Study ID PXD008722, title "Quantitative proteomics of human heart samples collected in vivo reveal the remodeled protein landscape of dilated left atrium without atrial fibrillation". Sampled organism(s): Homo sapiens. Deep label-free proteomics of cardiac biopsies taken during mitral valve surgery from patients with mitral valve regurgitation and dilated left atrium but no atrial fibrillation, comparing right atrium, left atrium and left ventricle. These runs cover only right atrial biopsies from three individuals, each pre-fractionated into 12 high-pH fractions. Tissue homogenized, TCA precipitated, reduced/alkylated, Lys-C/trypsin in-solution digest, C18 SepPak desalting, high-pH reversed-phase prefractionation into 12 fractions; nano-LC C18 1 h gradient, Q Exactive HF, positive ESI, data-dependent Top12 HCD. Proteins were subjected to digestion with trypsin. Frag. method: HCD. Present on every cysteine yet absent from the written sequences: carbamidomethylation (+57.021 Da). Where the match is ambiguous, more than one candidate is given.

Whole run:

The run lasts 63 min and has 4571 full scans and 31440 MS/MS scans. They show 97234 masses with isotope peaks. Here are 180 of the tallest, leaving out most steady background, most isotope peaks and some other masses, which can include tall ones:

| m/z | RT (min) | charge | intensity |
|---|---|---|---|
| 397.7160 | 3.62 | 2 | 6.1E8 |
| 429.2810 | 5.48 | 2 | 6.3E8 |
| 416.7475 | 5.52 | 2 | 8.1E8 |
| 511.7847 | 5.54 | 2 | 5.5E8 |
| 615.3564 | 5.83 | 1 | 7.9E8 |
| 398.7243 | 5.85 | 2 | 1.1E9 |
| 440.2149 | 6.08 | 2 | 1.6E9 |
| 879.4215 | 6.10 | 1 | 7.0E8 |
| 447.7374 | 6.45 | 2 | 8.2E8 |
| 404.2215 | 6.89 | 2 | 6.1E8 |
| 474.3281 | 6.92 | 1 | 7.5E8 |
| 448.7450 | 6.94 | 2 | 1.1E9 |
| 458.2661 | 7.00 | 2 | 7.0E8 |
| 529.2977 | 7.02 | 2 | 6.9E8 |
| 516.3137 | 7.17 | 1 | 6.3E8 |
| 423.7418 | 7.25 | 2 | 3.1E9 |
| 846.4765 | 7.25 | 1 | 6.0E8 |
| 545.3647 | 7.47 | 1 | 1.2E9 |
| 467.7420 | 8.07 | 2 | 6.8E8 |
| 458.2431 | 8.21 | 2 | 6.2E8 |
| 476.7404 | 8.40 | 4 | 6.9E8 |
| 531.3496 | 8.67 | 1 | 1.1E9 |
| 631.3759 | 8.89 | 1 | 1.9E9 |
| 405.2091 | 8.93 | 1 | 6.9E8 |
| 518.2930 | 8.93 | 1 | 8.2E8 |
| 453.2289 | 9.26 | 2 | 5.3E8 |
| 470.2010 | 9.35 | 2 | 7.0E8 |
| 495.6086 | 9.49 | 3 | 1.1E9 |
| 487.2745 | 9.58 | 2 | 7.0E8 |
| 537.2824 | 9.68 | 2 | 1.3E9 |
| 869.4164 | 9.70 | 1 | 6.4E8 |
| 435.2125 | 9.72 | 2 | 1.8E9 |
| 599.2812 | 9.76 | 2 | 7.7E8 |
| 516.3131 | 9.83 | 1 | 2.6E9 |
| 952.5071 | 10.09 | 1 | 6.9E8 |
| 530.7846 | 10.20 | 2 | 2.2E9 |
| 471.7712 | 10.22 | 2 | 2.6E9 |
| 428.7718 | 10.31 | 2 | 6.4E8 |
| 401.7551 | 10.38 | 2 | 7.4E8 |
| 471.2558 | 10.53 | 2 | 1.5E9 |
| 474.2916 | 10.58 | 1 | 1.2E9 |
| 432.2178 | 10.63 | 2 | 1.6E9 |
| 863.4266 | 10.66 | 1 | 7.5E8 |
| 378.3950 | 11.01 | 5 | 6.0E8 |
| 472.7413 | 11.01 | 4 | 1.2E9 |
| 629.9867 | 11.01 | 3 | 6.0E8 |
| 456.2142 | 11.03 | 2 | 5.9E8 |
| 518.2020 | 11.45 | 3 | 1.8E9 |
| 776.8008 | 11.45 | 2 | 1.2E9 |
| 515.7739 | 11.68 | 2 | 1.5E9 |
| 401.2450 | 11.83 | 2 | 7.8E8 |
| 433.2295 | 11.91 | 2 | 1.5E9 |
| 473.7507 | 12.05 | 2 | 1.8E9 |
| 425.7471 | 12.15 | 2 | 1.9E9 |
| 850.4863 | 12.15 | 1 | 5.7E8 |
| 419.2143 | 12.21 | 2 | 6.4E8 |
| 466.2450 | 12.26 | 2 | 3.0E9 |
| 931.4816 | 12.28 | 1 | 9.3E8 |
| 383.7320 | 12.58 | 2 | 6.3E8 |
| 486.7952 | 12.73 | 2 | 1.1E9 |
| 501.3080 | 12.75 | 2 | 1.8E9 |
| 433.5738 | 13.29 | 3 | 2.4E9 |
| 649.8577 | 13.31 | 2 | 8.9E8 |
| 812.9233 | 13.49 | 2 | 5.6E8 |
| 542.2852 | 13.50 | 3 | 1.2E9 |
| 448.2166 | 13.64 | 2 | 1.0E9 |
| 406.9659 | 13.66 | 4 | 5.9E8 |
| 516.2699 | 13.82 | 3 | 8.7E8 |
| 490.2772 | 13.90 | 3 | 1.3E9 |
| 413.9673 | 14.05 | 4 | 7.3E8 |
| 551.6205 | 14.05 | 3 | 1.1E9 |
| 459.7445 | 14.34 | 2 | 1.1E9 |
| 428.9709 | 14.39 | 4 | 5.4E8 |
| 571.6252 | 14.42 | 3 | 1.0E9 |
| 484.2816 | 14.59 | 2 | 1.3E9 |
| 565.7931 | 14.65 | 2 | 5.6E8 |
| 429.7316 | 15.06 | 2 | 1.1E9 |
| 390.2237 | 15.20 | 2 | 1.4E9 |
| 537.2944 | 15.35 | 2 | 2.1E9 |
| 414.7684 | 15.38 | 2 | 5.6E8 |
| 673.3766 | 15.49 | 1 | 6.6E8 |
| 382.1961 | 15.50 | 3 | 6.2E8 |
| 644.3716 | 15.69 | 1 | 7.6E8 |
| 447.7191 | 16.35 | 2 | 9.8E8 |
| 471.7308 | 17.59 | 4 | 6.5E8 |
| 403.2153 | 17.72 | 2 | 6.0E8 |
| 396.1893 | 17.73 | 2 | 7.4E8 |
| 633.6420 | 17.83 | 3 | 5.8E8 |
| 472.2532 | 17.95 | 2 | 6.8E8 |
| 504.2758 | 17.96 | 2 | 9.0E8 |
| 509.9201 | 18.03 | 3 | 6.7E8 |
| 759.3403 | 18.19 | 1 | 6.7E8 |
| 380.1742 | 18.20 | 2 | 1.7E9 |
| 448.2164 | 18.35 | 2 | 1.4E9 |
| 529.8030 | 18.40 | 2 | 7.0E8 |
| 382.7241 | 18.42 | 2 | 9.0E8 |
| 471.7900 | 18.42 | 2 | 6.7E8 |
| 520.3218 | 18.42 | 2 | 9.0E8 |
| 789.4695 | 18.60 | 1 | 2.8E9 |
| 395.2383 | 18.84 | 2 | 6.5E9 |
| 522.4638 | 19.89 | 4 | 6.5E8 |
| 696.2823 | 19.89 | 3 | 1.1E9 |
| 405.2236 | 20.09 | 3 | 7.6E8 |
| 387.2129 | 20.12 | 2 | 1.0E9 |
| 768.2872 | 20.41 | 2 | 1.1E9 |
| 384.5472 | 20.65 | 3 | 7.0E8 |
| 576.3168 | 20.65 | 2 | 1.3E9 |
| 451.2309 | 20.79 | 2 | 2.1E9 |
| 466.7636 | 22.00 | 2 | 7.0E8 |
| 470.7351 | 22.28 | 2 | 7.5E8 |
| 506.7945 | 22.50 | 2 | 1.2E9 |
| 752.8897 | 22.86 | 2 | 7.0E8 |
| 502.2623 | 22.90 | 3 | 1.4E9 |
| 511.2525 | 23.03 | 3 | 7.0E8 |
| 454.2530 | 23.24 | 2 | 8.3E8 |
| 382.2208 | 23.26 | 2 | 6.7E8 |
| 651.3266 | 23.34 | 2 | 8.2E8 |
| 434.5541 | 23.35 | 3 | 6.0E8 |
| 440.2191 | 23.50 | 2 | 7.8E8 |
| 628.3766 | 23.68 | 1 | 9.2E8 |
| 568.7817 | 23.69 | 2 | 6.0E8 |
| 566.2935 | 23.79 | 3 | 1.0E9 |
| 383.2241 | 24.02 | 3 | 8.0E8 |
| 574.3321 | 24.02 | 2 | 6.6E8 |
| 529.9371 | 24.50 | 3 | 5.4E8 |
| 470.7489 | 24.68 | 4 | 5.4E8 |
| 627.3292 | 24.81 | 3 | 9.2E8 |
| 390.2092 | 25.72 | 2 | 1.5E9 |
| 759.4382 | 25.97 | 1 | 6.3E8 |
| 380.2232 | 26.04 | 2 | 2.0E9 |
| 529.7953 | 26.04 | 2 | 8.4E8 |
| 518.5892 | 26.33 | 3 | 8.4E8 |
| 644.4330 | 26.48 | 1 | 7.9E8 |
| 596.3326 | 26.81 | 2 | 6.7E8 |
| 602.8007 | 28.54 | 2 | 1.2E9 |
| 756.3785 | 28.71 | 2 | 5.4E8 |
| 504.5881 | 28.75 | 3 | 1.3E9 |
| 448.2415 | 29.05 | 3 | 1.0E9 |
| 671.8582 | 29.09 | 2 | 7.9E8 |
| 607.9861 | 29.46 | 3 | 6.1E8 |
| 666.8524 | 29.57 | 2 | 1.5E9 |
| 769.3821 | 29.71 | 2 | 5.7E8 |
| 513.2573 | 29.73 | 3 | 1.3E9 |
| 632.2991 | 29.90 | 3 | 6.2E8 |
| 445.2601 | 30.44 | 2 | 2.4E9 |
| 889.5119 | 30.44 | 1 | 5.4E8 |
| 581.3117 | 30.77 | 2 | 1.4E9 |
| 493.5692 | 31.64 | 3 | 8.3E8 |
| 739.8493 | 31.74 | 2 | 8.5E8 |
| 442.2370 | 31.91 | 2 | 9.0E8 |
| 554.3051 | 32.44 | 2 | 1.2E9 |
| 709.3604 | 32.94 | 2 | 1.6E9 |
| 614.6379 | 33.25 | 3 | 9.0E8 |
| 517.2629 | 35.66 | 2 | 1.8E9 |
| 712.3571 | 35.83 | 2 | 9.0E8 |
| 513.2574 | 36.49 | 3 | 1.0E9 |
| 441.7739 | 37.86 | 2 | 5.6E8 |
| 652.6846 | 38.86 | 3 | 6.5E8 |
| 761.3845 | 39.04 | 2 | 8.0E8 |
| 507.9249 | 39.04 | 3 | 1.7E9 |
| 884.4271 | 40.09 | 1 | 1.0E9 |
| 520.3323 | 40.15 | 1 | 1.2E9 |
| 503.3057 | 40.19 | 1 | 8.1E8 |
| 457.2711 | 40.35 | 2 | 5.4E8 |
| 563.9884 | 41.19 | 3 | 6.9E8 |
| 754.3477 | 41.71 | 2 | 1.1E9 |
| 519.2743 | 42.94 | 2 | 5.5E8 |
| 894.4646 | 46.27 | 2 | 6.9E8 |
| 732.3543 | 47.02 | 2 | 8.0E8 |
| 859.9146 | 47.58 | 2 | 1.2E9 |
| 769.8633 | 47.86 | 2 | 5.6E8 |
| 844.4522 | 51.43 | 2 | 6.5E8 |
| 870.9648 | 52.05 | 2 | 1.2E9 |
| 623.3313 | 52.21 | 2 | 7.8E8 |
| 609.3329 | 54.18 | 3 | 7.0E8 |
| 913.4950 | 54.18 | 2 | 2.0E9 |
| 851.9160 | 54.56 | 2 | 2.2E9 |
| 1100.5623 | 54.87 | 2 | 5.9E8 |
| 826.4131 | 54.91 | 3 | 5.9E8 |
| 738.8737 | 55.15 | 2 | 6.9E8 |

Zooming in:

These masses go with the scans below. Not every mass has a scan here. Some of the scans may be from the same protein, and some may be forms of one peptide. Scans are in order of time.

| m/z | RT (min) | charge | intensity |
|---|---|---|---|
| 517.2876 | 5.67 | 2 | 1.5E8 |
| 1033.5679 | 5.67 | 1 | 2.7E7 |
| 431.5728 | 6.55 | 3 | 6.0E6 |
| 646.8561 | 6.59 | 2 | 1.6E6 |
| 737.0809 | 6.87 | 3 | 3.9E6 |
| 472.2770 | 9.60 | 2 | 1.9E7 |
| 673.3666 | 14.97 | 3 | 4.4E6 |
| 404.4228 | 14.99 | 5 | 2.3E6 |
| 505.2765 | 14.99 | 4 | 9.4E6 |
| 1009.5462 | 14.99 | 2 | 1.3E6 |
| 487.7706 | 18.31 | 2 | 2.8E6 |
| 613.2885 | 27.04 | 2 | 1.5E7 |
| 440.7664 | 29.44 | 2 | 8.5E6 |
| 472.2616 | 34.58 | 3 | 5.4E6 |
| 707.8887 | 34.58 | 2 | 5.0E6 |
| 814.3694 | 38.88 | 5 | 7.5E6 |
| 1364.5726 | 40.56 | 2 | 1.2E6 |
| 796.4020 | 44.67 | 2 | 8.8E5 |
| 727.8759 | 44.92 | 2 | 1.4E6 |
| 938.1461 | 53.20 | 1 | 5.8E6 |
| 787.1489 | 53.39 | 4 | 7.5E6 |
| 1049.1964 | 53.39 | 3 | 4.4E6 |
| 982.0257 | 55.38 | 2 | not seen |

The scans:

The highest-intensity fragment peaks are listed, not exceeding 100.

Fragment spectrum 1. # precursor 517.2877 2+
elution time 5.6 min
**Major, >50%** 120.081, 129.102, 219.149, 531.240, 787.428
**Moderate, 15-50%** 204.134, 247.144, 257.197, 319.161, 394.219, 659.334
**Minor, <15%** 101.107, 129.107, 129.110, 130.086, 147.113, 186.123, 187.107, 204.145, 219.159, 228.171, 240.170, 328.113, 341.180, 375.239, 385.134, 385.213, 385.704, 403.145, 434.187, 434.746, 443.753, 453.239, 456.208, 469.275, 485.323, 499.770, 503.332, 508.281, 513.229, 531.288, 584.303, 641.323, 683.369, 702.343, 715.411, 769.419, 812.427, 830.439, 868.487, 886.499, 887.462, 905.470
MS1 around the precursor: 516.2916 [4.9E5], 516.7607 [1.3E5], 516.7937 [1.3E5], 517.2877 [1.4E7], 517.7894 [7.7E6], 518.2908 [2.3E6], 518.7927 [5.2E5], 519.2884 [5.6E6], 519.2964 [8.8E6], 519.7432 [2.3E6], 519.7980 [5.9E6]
First choice: FVKKPDDGK
Assignment confidence: high, 99%
Competing matches: none
Protein: Lactoylglutathione lyase (GLO1, Q04760)
Ions assigned: y1-18 = 129.102 | y5 = 531.240 | a2 = 219.149 | y7 = 787.428 | immonium F = 120.081 | y2 = 204.134 | y6 = 659.334 | y3 = 319.161 | y7(2+) = 394.219 | internal-KK = 257.197 | b2 = 247.144 | b7 = 830.439 | y5-18 = 513.229 | y6-18 = 641.323 | y7-18 = 769.419 | y1 = 147.113 | y8(2+) = 443.753 | internal-KPDD = 456.208 | b6 = 715.411 | y8 = 886.499 | precursor-18(2+) = 508.281 | internal-VK = 228.171 | y2-18 = 186.123 | y1-17 = 130.086 | internal-PDD = 328.113 | b4 = 503.332 | internal-KKPD = 469.275 | y4 = 434.187 | y7-17(2+) = 385.704 | b7-18 = 812.427 | y7-18(2+) = 385.213 | b8 = 887.462 | y2-17 = 187.107 | internal-KPD = 341.180 | b3 = 375.239 | y8-18(2+) = 434.746 | immonium K = 101.107 | internal-PDDG = 385.134 | y8-18 = 868.487 | b4-18 = 485.323

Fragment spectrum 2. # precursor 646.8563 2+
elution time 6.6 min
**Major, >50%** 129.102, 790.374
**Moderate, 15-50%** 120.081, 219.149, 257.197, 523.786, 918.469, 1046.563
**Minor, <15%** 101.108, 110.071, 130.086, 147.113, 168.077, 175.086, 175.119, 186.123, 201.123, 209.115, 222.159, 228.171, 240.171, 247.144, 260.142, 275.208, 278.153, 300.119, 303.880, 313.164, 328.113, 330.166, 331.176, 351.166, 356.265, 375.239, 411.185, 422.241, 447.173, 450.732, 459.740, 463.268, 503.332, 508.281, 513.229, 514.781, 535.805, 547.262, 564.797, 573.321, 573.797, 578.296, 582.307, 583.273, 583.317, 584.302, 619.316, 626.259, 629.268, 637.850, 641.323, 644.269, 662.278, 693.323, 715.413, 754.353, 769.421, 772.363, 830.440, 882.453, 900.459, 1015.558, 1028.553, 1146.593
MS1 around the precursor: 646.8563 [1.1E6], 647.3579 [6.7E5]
Compared with scan 1, this peptide measures about 259.14 Da heavier. Shared peaks include that scan's b2, b3, b4, b6, b7 and y1. Moved by the same mass: scan 1's b8 to 1146.593 (b10 here), y2 to 463.268 (y4 here), y3 to 578.296 (y5 here), y4 to 693.323 (y6 here), y5 to 790.374 (y7 here).
First choice: FVKKPDDGKMK
Assignment confidence: high, 99%
Competing matches: none
Protein: Lactoylglutathione lyase (GLO1, Q04760)
Ions assigned: y1-18 = 129.102 | y7 = 790.374 | y8 = 918.469 | a2 = 219.149 | internal-KK = 257.197 | y9 = 1046.563 | y9(2+) = 523.786 | immonium F = 120.081 | internal-PDDGK = 513.229 | y2 = 278.153 | y4 = 463.268 | y5 = 578.296 | y7-18 = 772.363 | b2 = 247.144 | y1 = 147.113 | b4 = 503.332 | internal-PDDGKM = 644.269 | y8-18 = 900.459 | internal-VK = 228.171 | b9 = 1015.558 | y10(2+) = 573.321 | y1-17 = 130.086 | b9(2+) = 508.281 | precursor-18(2+) = 637.850 | b7 = 830.440 | b10(2+) = 573.797 | b10 = 1146.593 | y9-18 = 1028.553 | b10-18(2+) = 564.797 | y6 = 693.323 | y8(2+) = 459.740 | b6 = 715.413 | b3 = 375.239 | y8-18(2+) = 450.732 | y2-18 = 260.142 | y9-18(2+) = 514.781 | internal-VKK = 356.265 | immonium K = 101.108 | internal-GK = 186.123 | internal-PDD = 328.113

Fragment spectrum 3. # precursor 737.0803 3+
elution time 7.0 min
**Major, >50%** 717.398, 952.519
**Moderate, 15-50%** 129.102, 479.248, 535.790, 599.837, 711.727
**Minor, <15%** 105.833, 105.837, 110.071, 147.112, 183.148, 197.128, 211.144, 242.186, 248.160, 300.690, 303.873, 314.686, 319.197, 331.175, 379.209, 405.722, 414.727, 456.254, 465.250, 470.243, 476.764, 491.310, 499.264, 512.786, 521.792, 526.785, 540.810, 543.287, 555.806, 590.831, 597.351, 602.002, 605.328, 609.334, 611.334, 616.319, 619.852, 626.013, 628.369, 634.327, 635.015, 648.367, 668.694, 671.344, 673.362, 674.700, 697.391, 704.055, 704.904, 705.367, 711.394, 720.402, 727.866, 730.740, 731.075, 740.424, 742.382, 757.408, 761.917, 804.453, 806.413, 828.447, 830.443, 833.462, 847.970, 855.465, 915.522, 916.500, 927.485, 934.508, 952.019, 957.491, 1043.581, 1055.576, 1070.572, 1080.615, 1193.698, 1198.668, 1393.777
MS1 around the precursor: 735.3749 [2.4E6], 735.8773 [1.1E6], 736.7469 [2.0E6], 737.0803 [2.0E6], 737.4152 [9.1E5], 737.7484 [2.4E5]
First choice: not identified

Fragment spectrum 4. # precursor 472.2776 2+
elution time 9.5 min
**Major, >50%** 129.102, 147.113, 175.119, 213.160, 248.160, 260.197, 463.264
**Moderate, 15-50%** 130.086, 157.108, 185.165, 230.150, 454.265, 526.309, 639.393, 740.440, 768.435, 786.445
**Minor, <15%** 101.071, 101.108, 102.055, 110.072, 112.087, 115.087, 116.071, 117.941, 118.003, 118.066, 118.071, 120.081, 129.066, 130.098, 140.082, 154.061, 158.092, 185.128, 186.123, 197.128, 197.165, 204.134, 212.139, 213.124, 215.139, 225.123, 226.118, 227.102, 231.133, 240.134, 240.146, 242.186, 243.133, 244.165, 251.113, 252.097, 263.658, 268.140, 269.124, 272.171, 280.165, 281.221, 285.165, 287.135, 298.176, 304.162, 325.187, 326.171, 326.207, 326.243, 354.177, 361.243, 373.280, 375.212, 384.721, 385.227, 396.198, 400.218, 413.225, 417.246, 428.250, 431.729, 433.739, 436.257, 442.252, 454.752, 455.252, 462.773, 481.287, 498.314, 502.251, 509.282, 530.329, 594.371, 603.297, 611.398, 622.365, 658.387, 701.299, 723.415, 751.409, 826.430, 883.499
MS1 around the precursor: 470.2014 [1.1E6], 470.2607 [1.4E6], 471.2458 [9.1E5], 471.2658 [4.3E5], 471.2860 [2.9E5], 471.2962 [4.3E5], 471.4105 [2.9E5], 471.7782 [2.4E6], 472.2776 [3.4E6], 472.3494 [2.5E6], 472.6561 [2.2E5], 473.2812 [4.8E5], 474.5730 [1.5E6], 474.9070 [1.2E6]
First choice: RQQLLER at M+1
Assignment confidence: high, 99%
Competing matches: none
Protein: Probable cysteine--tRNA ligase, mitochondrial (CARS2, Q9HA77)
Ions assigned: y1 = 175.119 | precursor-17(2+) = 463.264 | b6 = 768.435 | y6 = 786.445 | b5 = 639.393 | b4 = 526.309 | a6 = 740.440 | y1-18 = 157.108 | immonium R-17 = 112.087 | y1-17 = 158.092 | y5 = 658.387 | b3 = 413.225 | a5 = 611.398 | b6-17 = 751.409 | y2-17 = 287.135 | immonium E = 102.055 | b5-17 = 622.365 | a4 = 498.314 | b4-17 = 509.282 | y4 = 530.329 | y2 = 304.162 | b3-17 = 396.198 | precursor-18(2+) = 462.773 | b2-17 = 268.140 | y3-17 = 400.218 | b2 = 285.165 | y3 = 417.246 | b4(2+) = 263.658 | a3 = 385.227 | b6(2+) = 384.721 | immonium Q = 101.071

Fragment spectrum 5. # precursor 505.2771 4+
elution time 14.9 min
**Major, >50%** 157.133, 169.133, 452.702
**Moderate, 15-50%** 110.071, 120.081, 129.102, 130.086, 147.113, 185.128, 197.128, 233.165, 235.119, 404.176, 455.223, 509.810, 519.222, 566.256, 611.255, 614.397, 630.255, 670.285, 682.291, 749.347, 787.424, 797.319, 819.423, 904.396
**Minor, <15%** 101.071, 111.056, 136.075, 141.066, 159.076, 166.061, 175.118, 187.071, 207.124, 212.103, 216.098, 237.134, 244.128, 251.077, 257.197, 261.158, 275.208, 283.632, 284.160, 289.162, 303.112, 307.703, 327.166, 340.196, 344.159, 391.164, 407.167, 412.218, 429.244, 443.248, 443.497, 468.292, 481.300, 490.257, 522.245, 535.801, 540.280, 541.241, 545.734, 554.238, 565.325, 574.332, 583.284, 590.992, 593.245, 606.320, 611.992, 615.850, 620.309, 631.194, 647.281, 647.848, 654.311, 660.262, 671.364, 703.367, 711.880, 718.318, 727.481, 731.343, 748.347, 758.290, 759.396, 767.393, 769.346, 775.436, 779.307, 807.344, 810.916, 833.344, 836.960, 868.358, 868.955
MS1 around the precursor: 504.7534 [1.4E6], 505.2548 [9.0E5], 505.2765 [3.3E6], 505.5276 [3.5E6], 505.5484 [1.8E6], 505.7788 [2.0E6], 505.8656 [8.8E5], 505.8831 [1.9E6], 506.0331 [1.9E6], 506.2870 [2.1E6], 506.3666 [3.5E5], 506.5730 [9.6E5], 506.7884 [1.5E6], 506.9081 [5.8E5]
First choice: AIPVSQQM[Oxidation]EGPHLPNKKK
Assignment confidence: high, 99%
Competing matches: none
Protein: Calpastatin (CAST, P20810)
Ions assigned: a2 = 157.133 | y1-18 = 129.102 | y5 = 614.397 | y14(2+) = 819.423 | y14-64(2+) = 787.424 | y1 = 147.113 | b2 = 185.128 | y9(2+) = 509.810 | y1-17 = 130.086 | immonium H = 110.071 | y10(2+) = 574.332 | y16(3+) = 611.992 | immonium Q = 101.071 | y11(2+) = 647.848 | y12-17(2+) = 703.367 | y2 = 275.208 | internal-PVSQQ = 540.280 | internal-PNKK = 468.292 | y10-18(2+) = 565.325 | internal-PVSQ = 412.218 | internal-PVS = 284.160 | y6 = 727.481 | internal-PNK = 340.196 | y13-17(2+) = 767.393 | internal-SQQ = 344.159 | y2-18 = 257.197 | y15-64(2+) = 836.960 | y15(2+) = 868.955 | y8(2+) = 481.300 | y12(2+) = 711.880 | y14-17(2+) = 810.916 | y11-64(2+) = 615.850 | y5(2+) = 307.703

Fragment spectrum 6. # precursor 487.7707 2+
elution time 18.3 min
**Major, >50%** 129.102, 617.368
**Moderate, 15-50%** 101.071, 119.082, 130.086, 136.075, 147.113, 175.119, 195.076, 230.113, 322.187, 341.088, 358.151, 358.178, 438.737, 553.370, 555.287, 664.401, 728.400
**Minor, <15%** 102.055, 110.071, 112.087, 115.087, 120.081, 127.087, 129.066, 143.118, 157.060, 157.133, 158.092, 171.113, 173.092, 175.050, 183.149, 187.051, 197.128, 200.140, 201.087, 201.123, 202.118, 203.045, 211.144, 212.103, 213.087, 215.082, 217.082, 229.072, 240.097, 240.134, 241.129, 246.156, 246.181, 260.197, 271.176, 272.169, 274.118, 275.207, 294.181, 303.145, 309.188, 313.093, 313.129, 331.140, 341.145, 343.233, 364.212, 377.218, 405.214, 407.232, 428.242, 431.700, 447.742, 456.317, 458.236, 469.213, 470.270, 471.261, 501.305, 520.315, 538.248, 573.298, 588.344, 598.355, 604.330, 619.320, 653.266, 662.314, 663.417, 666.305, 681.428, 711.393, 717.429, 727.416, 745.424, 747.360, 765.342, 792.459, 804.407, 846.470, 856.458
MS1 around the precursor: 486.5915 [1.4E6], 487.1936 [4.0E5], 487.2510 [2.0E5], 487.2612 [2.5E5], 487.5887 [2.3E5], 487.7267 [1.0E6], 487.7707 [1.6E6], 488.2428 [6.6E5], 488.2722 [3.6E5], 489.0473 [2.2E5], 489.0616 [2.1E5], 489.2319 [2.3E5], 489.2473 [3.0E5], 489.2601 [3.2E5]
First choice: TQQPLM[Oxidation]LK
Assignment confidence: high, 99%
Competing matches: none
Protein: Tubulin-specific chaperone E (TBCE, Q15813)
Ions assigned: y1-18 = 129.102 | y5 = 617.368 | b2 = 230.113 | y5-64 = 553.370 | y6-17 = 728.400 | y1 = 147.113 | y1-17 = 130.086 | internal-PLM[Oxidation] = 358.178 | immonium Q = 101.071 | y3 = 407.232 | y2 = 260.197 | b2-18 = 212.103 | y3-64 = 343.233 | y6 = 745.424 | y7-17 = 856.458 | internal-PLM[Oxidation]L = 471.261 | a2 = 202.118 | y5(2+) = 309.188 | y4 = 520.315 | b2-17 = 213.087 | b3-17 = 341.145 | y4-64 = 456.317 | y6-64 = 681.428

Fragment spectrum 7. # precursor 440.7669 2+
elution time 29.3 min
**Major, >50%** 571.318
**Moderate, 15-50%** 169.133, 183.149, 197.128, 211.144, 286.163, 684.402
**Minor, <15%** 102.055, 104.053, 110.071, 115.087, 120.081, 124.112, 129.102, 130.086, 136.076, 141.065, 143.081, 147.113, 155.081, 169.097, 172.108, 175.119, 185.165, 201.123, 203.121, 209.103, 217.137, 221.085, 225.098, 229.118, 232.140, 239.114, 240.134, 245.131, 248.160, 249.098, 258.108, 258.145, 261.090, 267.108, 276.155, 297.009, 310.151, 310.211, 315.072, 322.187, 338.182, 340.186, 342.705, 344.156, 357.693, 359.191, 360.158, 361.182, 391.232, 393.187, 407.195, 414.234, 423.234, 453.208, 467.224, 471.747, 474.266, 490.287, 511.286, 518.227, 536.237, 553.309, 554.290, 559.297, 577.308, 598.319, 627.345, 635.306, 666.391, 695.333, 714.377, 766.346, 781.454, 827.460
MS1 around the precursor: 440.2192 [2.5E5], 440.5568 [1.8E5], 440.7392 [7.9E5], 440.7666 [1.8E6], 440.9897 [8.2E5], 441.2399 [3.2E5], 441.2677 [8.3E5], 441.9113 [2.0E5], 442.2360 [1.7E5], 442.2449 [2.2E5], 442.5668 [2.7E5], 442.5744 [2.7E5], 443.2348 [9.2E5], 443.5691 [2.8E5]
First choice: VPLPIEGR
Assignment confidence: high, 99%
Competing matches: none
Protein: Alpha-sarcoglycan (SGCA, Q16586)
Ions assigned: y5 = 571.318 | internal-PL-28 = 183.149 | a2 = 169.133 | y5(2+) = 286.163 | b2 = 197.128 | y6 = 684.402 | internal-PL = 211.144 | y7 = 781.454 | y2 = 232.140 | y4 = 474.266 | y3 = 361.182 | y1 = 175.119 | y7(2+) = 391.232 | y5-17 = 554.290 | b3 = 310.211 | y6(2+) = 342.705 | internal-PIE = 340.186 | immonium E = 102.055 | y5-18 = 553.309 | y6-18 = 666.391 | y3-17 = 344.156

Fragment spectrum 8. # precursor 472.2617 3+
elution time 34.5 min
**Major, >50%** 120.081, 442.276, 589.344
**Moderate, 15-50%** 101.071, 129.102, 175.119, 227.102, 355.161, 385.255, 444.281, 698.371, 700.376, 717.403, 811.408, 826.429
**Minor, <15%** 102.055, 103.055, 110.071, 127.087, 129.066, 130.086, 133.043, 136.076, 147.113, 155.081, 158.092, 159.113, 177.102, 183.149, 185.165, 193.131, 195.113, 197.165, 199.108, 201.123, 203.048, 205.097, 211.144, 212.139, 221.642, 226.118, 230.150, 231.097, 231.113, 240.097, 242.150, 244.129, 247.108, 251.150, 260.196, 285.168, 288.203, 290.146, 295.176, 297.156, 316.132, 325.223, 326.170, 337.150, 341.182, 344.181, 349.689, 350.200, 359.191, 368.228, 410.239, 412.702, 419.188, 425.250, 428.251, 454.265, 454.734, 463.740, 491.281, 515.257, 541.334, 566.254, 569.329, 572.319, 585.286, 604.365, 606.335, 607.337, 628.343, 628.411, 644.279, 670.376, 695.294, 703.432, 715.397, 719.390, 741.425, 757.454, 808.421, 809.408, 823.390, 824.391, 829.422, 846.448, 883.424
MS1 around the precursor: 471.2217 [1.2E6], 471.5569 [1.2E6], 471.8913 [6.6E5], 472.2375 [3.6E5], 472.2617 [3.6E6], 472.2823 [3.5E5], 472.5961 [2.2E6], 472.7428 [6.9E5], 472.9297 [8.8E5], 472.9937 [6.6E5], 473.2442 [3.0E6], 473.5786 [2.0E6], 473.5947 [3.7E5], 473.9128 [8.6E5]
First choice: KTEIPEQFGPIR
Assignment confidence: high, 99%
Competing matches: none
Protein: Echinoderm microtubule-associated protein-like 1 (EML1, O00423)
Ions assigned: y5 = 589.344 | y4 = 442.276 | immonium F = 120.081 | y1 = 175.119 | y3 = 385.255 | y6 = 717.403 | y6-17 = 700.376 | b6 = 698.371 | internal-PE = 227.102 | immonium Q = 101.071 | internal-PEQ = 355.161 | b7 = 826.429 | internal-PE-28 = 199.108 | y3(2+) = 193.131 | immonium E = 102.055 | b4-18 = 454.265 | y4-17 = 425.250 | b5 = 569.329 | y7 = 846.448 | b3 = 359.191 | y3-17 = 368.228 | internal-TE = 231.097 | internal-TEI = 344.181 | a6 = 670.376 | y2 = 288.203 | internal-IP-28 = 183.149 | b5(2+) = 285.168 | y5-17 = 572.319 | y8-17(2+) = 463.740 | internal-GP = 155.081 | y7-17 = 829.422 | internal-FG-28 = 177.102 | internal-PEQ-18 = 337.150 | b2 = 230.150 | b7-17 = 809.408 | y4(2+) = 221.642 | b7-18 = 808.421 | y5(2+) = 295.176 | b2-18 = 212.139 | a5 = 541.334 | y1-17 = 158.092 | b3-18 = 341.182 | b6(2+) = 349.689 | internal-GP-28 = 127.087 | internal-IP = 211.144 | internal-FG = 205.097 | internal-TEI-18 = 326.170

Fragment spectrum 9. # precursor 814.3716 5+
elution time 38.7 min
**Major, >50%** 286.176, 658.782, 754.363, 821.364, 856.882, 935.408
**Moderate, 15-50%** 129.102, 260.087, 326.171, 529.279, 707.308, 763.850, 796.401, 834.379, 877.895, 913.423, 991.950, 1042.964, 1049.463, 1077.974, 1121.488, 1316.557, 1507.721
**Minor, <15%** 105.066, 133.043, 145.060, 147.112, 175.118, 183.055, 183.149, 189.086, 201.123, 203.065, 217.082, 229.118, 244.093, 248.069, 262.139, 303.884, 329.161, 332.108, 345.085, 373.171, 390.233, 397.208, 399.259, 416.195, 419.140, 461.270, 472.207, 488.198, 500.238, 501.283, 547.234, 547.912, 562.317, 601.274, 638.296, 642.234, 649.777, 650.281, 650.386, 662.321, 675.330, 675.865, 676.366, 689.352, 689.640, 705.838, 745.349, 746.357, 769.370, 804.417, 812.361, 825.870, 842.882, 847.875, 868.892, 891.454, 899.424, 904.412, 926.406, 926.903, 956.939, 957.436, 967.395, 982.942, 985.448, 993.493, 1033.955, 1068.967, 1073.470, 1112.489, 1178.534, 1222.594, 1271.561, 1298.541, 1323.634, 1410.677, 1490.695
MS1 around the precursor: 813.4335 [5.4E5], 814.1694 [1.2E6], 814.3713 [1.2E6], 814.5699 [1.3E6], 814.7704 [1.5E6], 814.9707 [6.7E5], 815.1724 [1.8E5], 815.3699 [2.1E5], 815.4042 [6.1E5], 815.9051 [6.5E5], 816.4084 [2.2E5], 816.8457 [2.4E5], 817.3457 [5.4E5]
First choice: SEDSKKPADDQDPIDALSGDLDSCPSTTETSQNTAKDK at M+1
Assignment confidence: high, 99%
Competing matches: none
Protein: Calpastatin (CAST, P20810)
Ions assigned: y14(2+) = 754.363 | b16(2+) = 856.882 | b15(2+) = 821.364 | y17(2+) = 935.408 | b12(2+) = 658.782 | y16(2+) = 877.895 | y21(2+) = 1121.488 | y14 = 1507.721 | y20(2+) = 1077.974 | b20(2+) = 1042.964 | y15(2+) = 834.379 | y18(2+) = 991.950 | internal-SGD = 260.087 | b13(2+) = 707.308 | b14(2+) = 763.850 | b17(2+) = 913.423 | y1-18 = 129.102 | internal-DPI = 326.171 | y19(2+) = 1049.463 | b12 = 1316.557 | y11 = 1222.594 | y17-17(2+) = 926.903 | immonium C(cam) = 133.043 | internal-LS = 201.123 | b18(3+) = 638.296 | internal-PADDQD = 642.234 | b15(3+) = 547.912 | b2 = 217.082 | b6 = 675.330 | y8 = 891.454 | internal-ID = 229.118 | y21-18(2+) = 1112.489 | y6 = 676.366 | internal-LSGD = 373.171 | b6-18(2+) = 329.161 | b16-18(2+) = 847.875 | b12-18(2+) M+1 = 650.281 | y17-18(2+) = 926.406 | y12 = 1323.634 | y2 = 262.139 | b3 = 332.108 | y1 = 147.112 | a2 = 189.086 | b12-18(2+) = 649.777 | b15-18(2+) = 812.361 | b18(2+) M+1 = 957.436 | internal-PIDA = 397.208 | y13 = 1410.677 | b4 = 419.140 | y3 = 390.233 | internal-DQ = 244.093 | y20-18(2+) = 1068.967 | y15-17(2+) = 825.870 | internal-SG = 145.060 | y13(2+) = 705.838 | b18(2+) = 956.939 | y7 = 804.417 | y4 = 461.270 | b17-18(2+) = 904.412 | b10 = 1073.470 | internal-SC = 248.069 | b12-18 = 1298.541 | y12(2+) = 662.321 | y14-17 = 1490.695 | y5 = 562.317 | b20-18(2+) = 1033.955 | internal-DS = 203.065 | y16-18(2+) = 868.892 | b19(2+) = 985.448 | b11(2+) = 601.274 | b5 = 547.234 | y18-18(2+) = 982.942

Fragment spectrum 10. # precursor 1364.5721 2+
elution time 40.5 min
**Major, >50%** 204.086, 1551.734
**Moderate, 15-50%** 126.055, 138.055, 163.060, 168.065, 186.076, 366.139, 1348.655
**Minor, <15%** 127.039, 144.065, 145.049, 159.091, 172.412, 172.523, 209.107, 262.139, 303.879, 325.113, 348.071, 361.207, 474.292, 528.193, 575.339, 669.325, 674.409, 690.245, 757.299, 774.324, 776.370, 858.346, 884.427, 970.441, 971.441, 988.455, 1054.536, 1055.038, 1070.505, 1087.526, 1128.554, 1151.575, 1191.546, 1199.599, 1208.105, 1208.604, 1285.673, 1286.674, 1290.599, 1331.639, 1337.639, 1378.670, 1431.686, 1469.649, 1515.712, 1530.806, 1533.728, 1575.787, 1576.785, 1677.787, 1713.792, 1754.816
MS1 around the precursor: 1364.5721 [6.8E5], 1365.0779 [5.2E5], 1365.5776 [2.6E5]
First choice: VDWCN[Glycan:HexNAc2Hex6]VTLVDK at M+1
Assignment confidence: fairly high, 90%
Competing matches: none
Protein: Alpha-sarcoglycan (SGCA, Q16586)
Ions assigned: HexNAc = 204.086 | Y1 = 1551.734 | HexNAc fragment = 138.055 | HexNAc-2H2O = 168.065 | Y0 = 1348.655 | HexNAc-H2O = 186.076 | HexHexNAc = 366.139 | y5 = 575.339 | Y2 = 1754.816 | y2 = 262.139 | b6 = 774.324 | Y1(2+) = 776.370 | b8 = 988.455 | b9 = 1087.526 | HexNAc fragment = 144.065 | y4 = 474.292 | Hex2HexNAc = 528.193 | b9-17 = 1070.505 | y3 = 361.207 | b8-18 M+1 = 971.441 | b6-17 = 757.299 | y6 = 674.409 | b8-18 = 970.441 | immonium W = 159.091 | b7-17 = 858.346

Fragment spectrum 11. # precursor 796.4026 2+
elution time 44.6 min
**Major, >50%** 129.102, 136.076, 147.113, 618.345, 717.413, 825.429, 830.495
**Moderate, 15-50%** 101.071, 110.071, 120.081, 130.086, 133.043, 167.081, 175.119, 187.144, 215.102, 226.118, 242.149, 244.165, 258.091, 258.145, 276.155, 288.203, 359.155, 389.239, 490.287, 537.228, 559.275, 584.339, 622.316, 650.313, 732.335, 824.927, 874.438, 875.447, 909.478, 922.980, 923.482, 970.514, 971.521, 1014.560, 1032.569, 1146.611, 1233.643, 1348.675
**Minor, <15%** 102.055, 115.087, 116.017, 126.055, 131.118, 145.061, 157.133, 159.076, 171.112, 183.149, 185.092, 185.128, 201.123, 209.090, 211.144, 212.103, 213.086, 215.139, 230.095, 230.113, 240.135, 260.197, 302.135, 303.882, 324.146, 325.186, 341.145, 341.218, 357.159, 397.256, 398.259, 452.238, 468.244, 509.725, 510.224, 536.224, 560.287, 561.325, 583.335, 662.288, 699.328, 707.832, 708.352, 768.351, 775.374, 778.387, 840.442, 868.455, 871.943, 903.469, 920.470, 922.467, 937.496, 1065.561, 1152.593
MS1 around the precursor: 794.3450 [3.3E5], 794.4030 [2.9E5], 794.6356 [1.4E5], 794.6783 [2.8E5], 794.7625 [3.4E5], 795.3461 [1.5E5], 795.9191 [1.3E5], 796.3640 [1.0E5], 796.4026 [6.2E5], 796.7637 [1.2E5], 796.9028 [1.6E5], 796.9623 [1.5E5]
First choice: GSVDSNW[Oxidation]IVGATLEK
Assignment confidence: fairly high, 90%
Competing matches: none
Protein: Mitochondrial import receptor subunit TOM40 homolog (TOMM40, O96008)
Ions assigned: y7 = 717.413 | y6 = 618.345 | y1-18 = 129.102 | y8 = 830.495 | y1 = 147.113 | y9-18 = 1014.560 | b3-18 = 226.118 | y4 = 490.287 | y12 = 1348.675 | y11 = 1233.643 | y1-17 = 130.086 | y2 = 276.155 | y2-18 = 258.145 | b4 = 359.155 | y3 = 389.239 | y10 = 1146.611 | y9 = 1032.569 | internal-IVGA = 341.218 | internal-SVD = 302.135 | y5 = 561.325 | b4-18 = 341.145 | immonium E = 102.055 | b2 = 145.061 | internal-GAT = 230.113 | internal-GAT-18 = 212.103

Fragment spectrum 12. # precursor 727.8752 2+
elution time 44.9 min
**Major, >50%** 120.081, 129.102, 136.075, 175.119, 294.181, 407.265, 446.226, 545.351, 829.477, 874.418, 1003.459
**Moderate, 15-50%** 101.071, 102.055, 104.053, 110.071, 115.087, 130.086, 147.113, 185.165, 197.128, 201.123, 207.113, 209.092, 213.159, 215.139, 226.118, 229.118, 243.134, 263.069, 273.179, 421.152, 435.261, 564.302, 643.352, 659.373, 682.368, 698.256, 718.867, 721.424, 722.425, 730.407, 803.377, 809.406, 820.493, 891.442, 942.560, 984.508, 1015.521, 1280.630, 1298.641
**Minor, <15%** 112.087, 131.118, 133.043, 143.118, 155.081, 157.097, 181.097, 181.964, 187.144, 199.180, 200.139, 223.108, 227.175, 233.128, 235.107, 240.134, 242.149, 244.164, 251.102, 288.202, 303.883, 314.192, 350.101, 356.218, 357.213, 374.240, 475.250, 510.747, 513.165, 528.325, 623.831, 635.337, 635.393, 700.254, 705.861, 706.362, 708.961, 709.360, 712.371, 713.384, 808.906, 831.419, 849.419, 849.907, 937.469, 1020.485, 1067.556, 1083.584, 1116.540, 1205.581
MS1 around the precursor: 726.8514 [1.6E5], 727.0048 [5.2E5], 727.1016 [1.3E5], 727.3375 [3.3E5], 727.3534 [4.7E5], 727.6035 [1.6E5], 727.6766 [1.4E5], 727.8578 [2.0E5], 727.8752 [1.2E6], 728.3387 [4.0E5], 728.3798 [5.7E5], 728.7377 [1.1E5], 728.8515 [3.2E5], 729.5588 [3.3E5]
First choice: [Gln->pyro-Glu]-QPLLEACDTLRR
Assignment confidence: high, 99%
Competing matches: none
Protein: Probable cysteine--tRNA ligase, mitochondrial (CARS2, Q9HA77)
Ions assigned: y1 = 175.119 | y7-17 = 874.418 | y7(2+) = 446.226 | y4 = 545.351 | a4 = 407.265 | y8-17 = 1003.459 | a3 = 294.181 | b4 = 435.261 | b11 = 1280.630 | y6-17 = 803.377 | b5 = 564.302 | immonium Q = 101.071 | precursor-18(2+) = 718.867 | immonium E = 102.055 | b2 = 209.092 | y7 = 891.442 | y5-17 = 643.352 | b6 = 635.337 | y4-17 = 528.325 | immonium R-17 = 112.087 | y9-17 = 1116.540 | immonium C(cam) = 133.043 | internal-LLE = 356.218 | y10(2+) = 623.831 | a2 = 181.097 | y8 = 1020.485 | y2-17 = 314.192 | y8(2+) = 510.747

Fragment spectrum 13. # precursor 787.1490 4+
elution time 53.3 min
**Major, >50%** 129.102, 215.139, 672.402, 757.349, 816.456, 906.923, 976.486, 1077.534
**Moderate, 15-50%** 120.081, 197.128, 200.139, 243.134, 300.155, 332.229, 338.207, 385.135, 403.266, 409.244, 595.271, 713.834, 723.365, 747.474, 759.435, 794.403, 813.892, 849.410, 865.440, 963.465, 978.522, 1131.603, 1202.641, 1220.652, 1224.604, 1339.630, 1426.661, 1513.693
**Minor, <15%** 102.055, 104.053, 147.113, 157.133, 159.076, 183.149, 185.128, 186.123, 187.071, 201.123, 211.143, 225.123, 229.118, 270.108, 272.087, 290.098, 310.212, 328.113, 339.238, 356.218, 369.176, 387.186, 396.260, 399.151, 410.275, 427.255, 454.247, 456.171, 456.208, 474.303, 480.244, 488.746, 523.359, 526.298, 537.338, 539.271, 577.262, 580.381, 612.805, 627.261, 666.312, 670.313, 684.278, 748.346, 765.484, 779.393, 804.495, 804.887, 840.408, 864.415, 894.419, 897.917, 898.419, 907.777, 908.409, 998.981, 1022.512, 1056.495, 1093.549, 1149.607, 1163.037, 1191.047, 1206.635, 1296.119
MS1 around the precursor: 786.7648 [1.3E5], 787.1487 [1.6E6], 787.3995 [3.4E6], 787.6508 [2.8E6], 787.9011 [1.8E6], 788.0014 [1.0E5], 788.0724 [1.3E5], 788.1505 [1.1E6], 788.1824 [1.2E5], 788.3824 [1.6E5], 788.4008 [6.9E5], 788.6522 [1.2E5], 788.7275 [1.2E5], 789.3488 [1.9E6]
First choice: ELLAKPIGPDDAIDALSSDFTCGSPTAAGKK
Assignment confidence: high, 99%
Competing matches: none
Protein: a variant or close relative of Calpastatin (CAST, P20810)
Ions assigned: y18(2+) = 906.923 | a2 = 215.139 | y1-18 = 129.102 | y15(2+) = 757.349 | y7 = 672.402 | y10 = 976.486 | y11 = 1077.534 | y9 = 816.456 | y16(2+) = 813.892 | b2 = 243.134 | b3-18 = 338.207 | y17(2+) = 849.410 | internal-DAI = 300.155 | b7-18 = 747.474 | y15 = 1513.693 | b11-18 = 1131.603 | b12-18 = 1202.641 | y12 = 1224.604 | y19(2+) = 963.465 | internal-GPDD = 385.135 | internal-PIGPDD = 595.271 | y14 = 1426.661 | y14(2+) = 713.834 | y4 = 403.266 | b12 = 1220.652 | y3 = 332.229 | immonium F = 120.081 | internal-AK = 200.139 | b4-18 = 409.244 | y13 = 1339.630 | y8 = 759.435 | y26(2+) = 1296.119 | b2-18 = 225.123 | internal-DA = 187.071 | internal-LA-28 = 157.133 | y18-17(2+) = 898.419 | y12(2+) = 612.805 | y5 = 474.303 | y1 = 147.113 | internal-PDD = 328.113 | internal-ID = 229.118 | b8-18 = 804.495 | internal-LA = 185.128 | internal-SSD = 290.098 | b3 = 356.218 | internal-KPIG = 396.260 | y18-18(2+) = 897.917 | internal-PI-28 = 183.149 | y24(2+) = 1191.047 | y26(3+) = 864.415 | y11(2+) = 539.271 | internal-LS = 201.123 | internal-KPI = 339.238 | a1 = 102.055 | y13(2+) = 670.313 | internal-PIGPD = 480.244 | y15-18(2+) = 748.346 | internal-DALS = 387.186 | internal-PTAAGK = 526.298 | internal-PDDA = 399.151 | y10(2+) = 488.746 | internal-DA-28 = 159.076 | y20(2+) = 998.981 | b7 = 765.484 | b4 = 427.255 | internal-GPD = 270.108 | y16-18(2+) = 804.887 | y17-18(2+) = 840.408 | b11 = 1149.607 | internal-SSD-18 = 272.087 | internal-GK = 186.123 | internal-PDDAID = 627.261 | internal-PI = 211.143 | internal-LAKP = 410.275 | y21(2+) = 1056.495 | b5-18 = 537.338

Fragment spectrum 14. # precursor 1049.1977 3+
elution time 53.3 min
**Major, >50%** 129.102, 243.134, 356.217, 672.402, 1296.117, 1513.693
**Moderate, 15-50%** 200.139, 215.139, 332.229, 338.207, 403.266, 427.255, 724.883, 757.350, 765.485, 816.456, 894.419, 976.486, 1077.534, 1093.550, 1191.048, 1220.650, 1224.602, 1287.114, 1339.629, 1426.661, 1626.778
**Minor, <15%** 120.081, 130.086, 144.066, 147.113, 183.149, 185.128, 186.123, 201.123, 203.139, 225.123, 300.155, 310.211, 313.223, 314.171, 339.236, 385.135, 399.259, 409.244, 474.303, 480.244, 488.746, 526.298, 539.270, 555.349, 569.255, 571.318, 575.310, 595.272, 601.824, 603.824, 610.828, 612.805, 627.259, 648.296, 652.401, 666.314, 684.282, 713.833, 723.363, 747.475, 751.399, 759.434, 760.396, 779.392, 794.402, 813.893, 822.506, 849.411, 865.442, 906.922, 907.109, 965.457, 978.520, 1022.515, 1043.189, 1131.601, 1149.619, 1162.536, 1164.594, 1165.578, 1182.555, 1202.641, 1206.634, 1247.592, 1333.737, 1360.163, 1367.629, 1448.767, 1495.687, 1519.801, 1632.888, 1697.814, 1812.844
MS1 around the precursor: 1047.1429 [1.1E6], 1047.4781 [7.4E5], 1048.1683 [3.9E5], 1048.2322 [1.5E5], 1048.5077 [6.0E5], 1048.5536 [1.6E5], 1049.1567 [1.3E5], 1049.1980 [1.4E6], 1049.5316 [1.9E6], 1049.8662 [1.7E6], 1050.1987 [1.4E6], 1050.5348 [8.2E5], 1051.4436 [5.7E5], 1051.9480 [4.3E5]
Same neutral mass as scan 13, in a different charge state and at about the same time. Recurring here: scan 13's y14(2+), y15, y15(2+), y16(2+), y17(2+), y18(2+), y24(2+) and y26(2+).
First choice: ELLAKPIGPDDAIDALSSDFTCGSPTAAGKK
Assignment confidence: high, 99%
Competing matches: none
Protein: a variant or close relative of Calpastatin (CAST, P20810)
Ions assigned: y26(2+) = 1296.117 | y1-18 = 129.102 | b2 = 243.134 | y15 = 1513.693 | b3 = 356.217 | y7 = 672.402 | y11 = 1077.534 | y10 = 976.486 | internal-AK = 200.139 | y14 = 1426.661 | y9 = 816.456 | b3-18 = 338.207 | y12 = 1224.602 | a2 = 215.139 | b4 = 427.255 | y13 = 1339.629 | y24(2+) = 1191.048 | b14(2+) = 724.883 | b12 = 1220.650 | y3 = 332.229 | y4 = 403.266 | y16 = 1626.778 | y26-18(2+) = 1287.114 | y15(2+) = 757.350 | b7 = 765.485 | b12(2+) = 610.828 | y18 = 1812.844 | internal-PIGPDD = 595.272 | y8 = 759.434 | b4-18 = 409.244 | y17 = 1697.814 | y5 = 474.303 | b7-18 = 747.475 | y12(2+) = 612.805 | internal-DAI = 300.155 | y27(2+) = 1360.163 | b15 = 1519.801 | y23(2+) = 1162.536 | b13 = 1333.737 | internal-PTAAGK = 526.298 | b15(2+) = 760.396 | internal-LAK = 313.223 | y1 = 147.113 | b5 = 555.349 | y17(2+) = 849.411 | b12-18 = 1202.641 | internal-PIGPD = 480.244 | y14(2+) = 713.833 | precursor-18(3+) = 1043.189 | y18(2+) = 906.922 | y16(2+) = 813.893 | internal-GPDD = 385.135 | b2-18 = 225.123 | b14 = 1448.767 | b11(2+) = 575.310 | immonium F = 120.081 | y15-18 = 1495.687 | b16 = 1632.888 | y11(2+) = 539.270 | internal-PDDAID = 627.259 | b8 = 822.506 | b12-18(2+) = 601.824 | b11 = 1149.619 | a4 = 399.259 | b15-18(2+) = 751.399 | y25(2+) = 1247.592 | internal-LS = 201.123 | b6 = 652.401 | internal-GK = 186.123 | internal-LA = 185.128 | y1-17 = 130.086 | y10(2+) = 488.746 | internal-KPI = 339.236 | b11-18 = 1131.601

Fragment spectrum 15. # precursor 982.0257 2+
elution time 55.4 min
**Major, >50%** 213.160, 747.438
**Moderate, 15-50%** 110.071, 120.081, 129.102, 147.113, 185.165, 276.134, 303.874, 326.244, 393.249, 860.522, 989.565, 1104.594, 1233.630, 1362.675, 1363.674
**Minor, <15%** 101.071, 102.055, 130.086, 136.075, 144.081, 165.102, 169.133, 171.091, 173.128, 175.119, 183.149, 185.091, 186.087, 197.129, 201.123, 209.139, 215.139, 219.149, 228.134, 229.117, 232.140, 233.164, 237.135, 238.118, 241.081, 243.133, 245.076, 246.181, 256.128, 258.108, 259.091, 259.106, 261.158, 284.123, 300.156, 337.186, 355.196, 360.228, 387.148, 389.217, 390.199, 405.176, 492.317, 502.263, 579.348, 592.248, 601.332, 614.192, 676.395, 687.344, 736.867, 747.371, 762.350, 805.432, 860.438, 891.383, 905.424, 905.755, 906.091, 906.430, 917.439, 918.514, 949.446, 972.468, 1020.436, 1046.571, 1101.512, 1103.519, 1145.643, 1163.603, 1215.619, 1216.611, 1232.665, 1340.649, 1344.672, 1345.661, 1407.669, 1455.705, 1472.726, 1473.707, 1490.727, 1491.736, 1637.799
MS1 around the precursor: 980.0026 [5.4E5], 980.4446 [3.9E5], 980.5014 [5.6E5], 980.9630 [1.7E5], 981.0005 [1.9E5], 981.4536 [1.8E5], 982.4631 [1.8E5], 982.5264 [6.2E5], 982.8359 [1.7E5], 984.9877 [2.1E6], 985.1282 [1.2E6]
First choice: no peptide assigned

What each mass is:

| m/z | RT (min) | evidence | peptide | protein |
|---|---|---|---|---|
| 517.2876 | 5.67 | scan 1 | FVKKPDDGK | GLO1 |
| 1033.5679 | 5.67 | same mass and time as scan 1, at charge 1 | FVKKPDDGK | GLO1 |
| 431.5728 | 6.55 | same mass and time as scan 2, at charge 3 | FVKKPDDGKMK | GLO1 |
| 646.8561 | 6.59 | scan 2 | FVKKPDDGKMK | GLO1 |
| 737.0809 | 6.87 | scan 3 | unknown | - |
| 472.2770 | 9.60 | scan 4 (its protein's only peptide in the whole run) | RQQLLER at M+1 | CARS2 (rests on one peptide) |
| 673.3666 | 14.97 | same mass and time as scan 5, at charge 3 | AIPVSQQM[Oxidation]EGPHLPNKKK | CAST |
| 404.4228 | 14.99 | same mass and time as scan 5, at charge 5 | AIPVSQQM[Oxidation]EGPHLPNKKK | CAST |
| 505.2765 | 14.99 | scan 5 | AIPVSQQM[Oxidation]EGPHLPNKKK | CAST |
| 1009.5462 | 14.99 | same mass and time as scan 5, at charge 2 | AIPVSQQM[Oxidation]EGPHLPNKKK | CAST |
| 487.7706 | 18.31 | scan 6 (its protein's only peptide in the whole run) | TQQPLM[Oxidation]LK | TBCE (rests on one peptide) |
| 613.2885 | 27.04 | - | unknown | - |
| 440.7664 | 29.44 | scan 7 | VPLPIEGR | SGCA |
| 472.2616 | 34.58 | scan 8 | KTEIPEQFGPIR | EML1 |
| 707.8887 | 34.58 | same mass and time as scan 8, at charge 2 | KTEIPEQFGPIR | EML1 |
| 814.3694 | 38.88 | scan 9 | SEDSKKPADDQDPIDALSGDLDSCPSTTETSQNTAKDK at M+1 | CAST |
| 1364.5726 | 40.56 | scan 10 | VDWCN[Glycan:HexNAc2Hex6]VTLVDK at M+1 | SGCA |
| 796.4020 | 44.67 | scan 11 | GSVDSNW[Oxidation]IVGATLEK | TOMM40 |
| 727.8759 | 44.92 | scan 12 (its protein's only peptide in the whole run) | [Gln->pyro-Glu]-QPLLEACDTLRR | CARS2 (rests on one peptide) |
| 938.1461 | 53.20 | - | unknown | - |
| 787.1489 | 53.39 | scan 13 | ELLAKPIGPDDAIDALSSDFTCGSPTAAGKK | a variant or close relative of CAST |
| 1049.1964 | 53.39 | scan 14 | ELLAKPIGPDDAIDALSSDFTCGSPTAAGKK | a variant or close relative of CAST |
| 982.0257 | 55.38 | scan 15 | unknown | - |

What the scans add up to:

- Scans 1 and 2: 2 peptides of Lactoylglutathione lyase (GLO1, Q04760). These scans cover residues 149-159 of its 184 residues.
- Scans 4 and 12: 2 peptides of Probable cysteine--tRNA ligase, mitochondrial (CARS2, Q9HA77). These scans cover residues 513-531 of its 564 residues.
- Scans 5, 9, 13 and 14: 3 peptides of Calpastatin (CAST, P20810) or of its close relatives.
- Scans 7 and 10: 2 peptides of Alpha-sarcoglycan (SGCA, Q16586). These scans cover residues 185-192 and 242-252 of its 387 residues.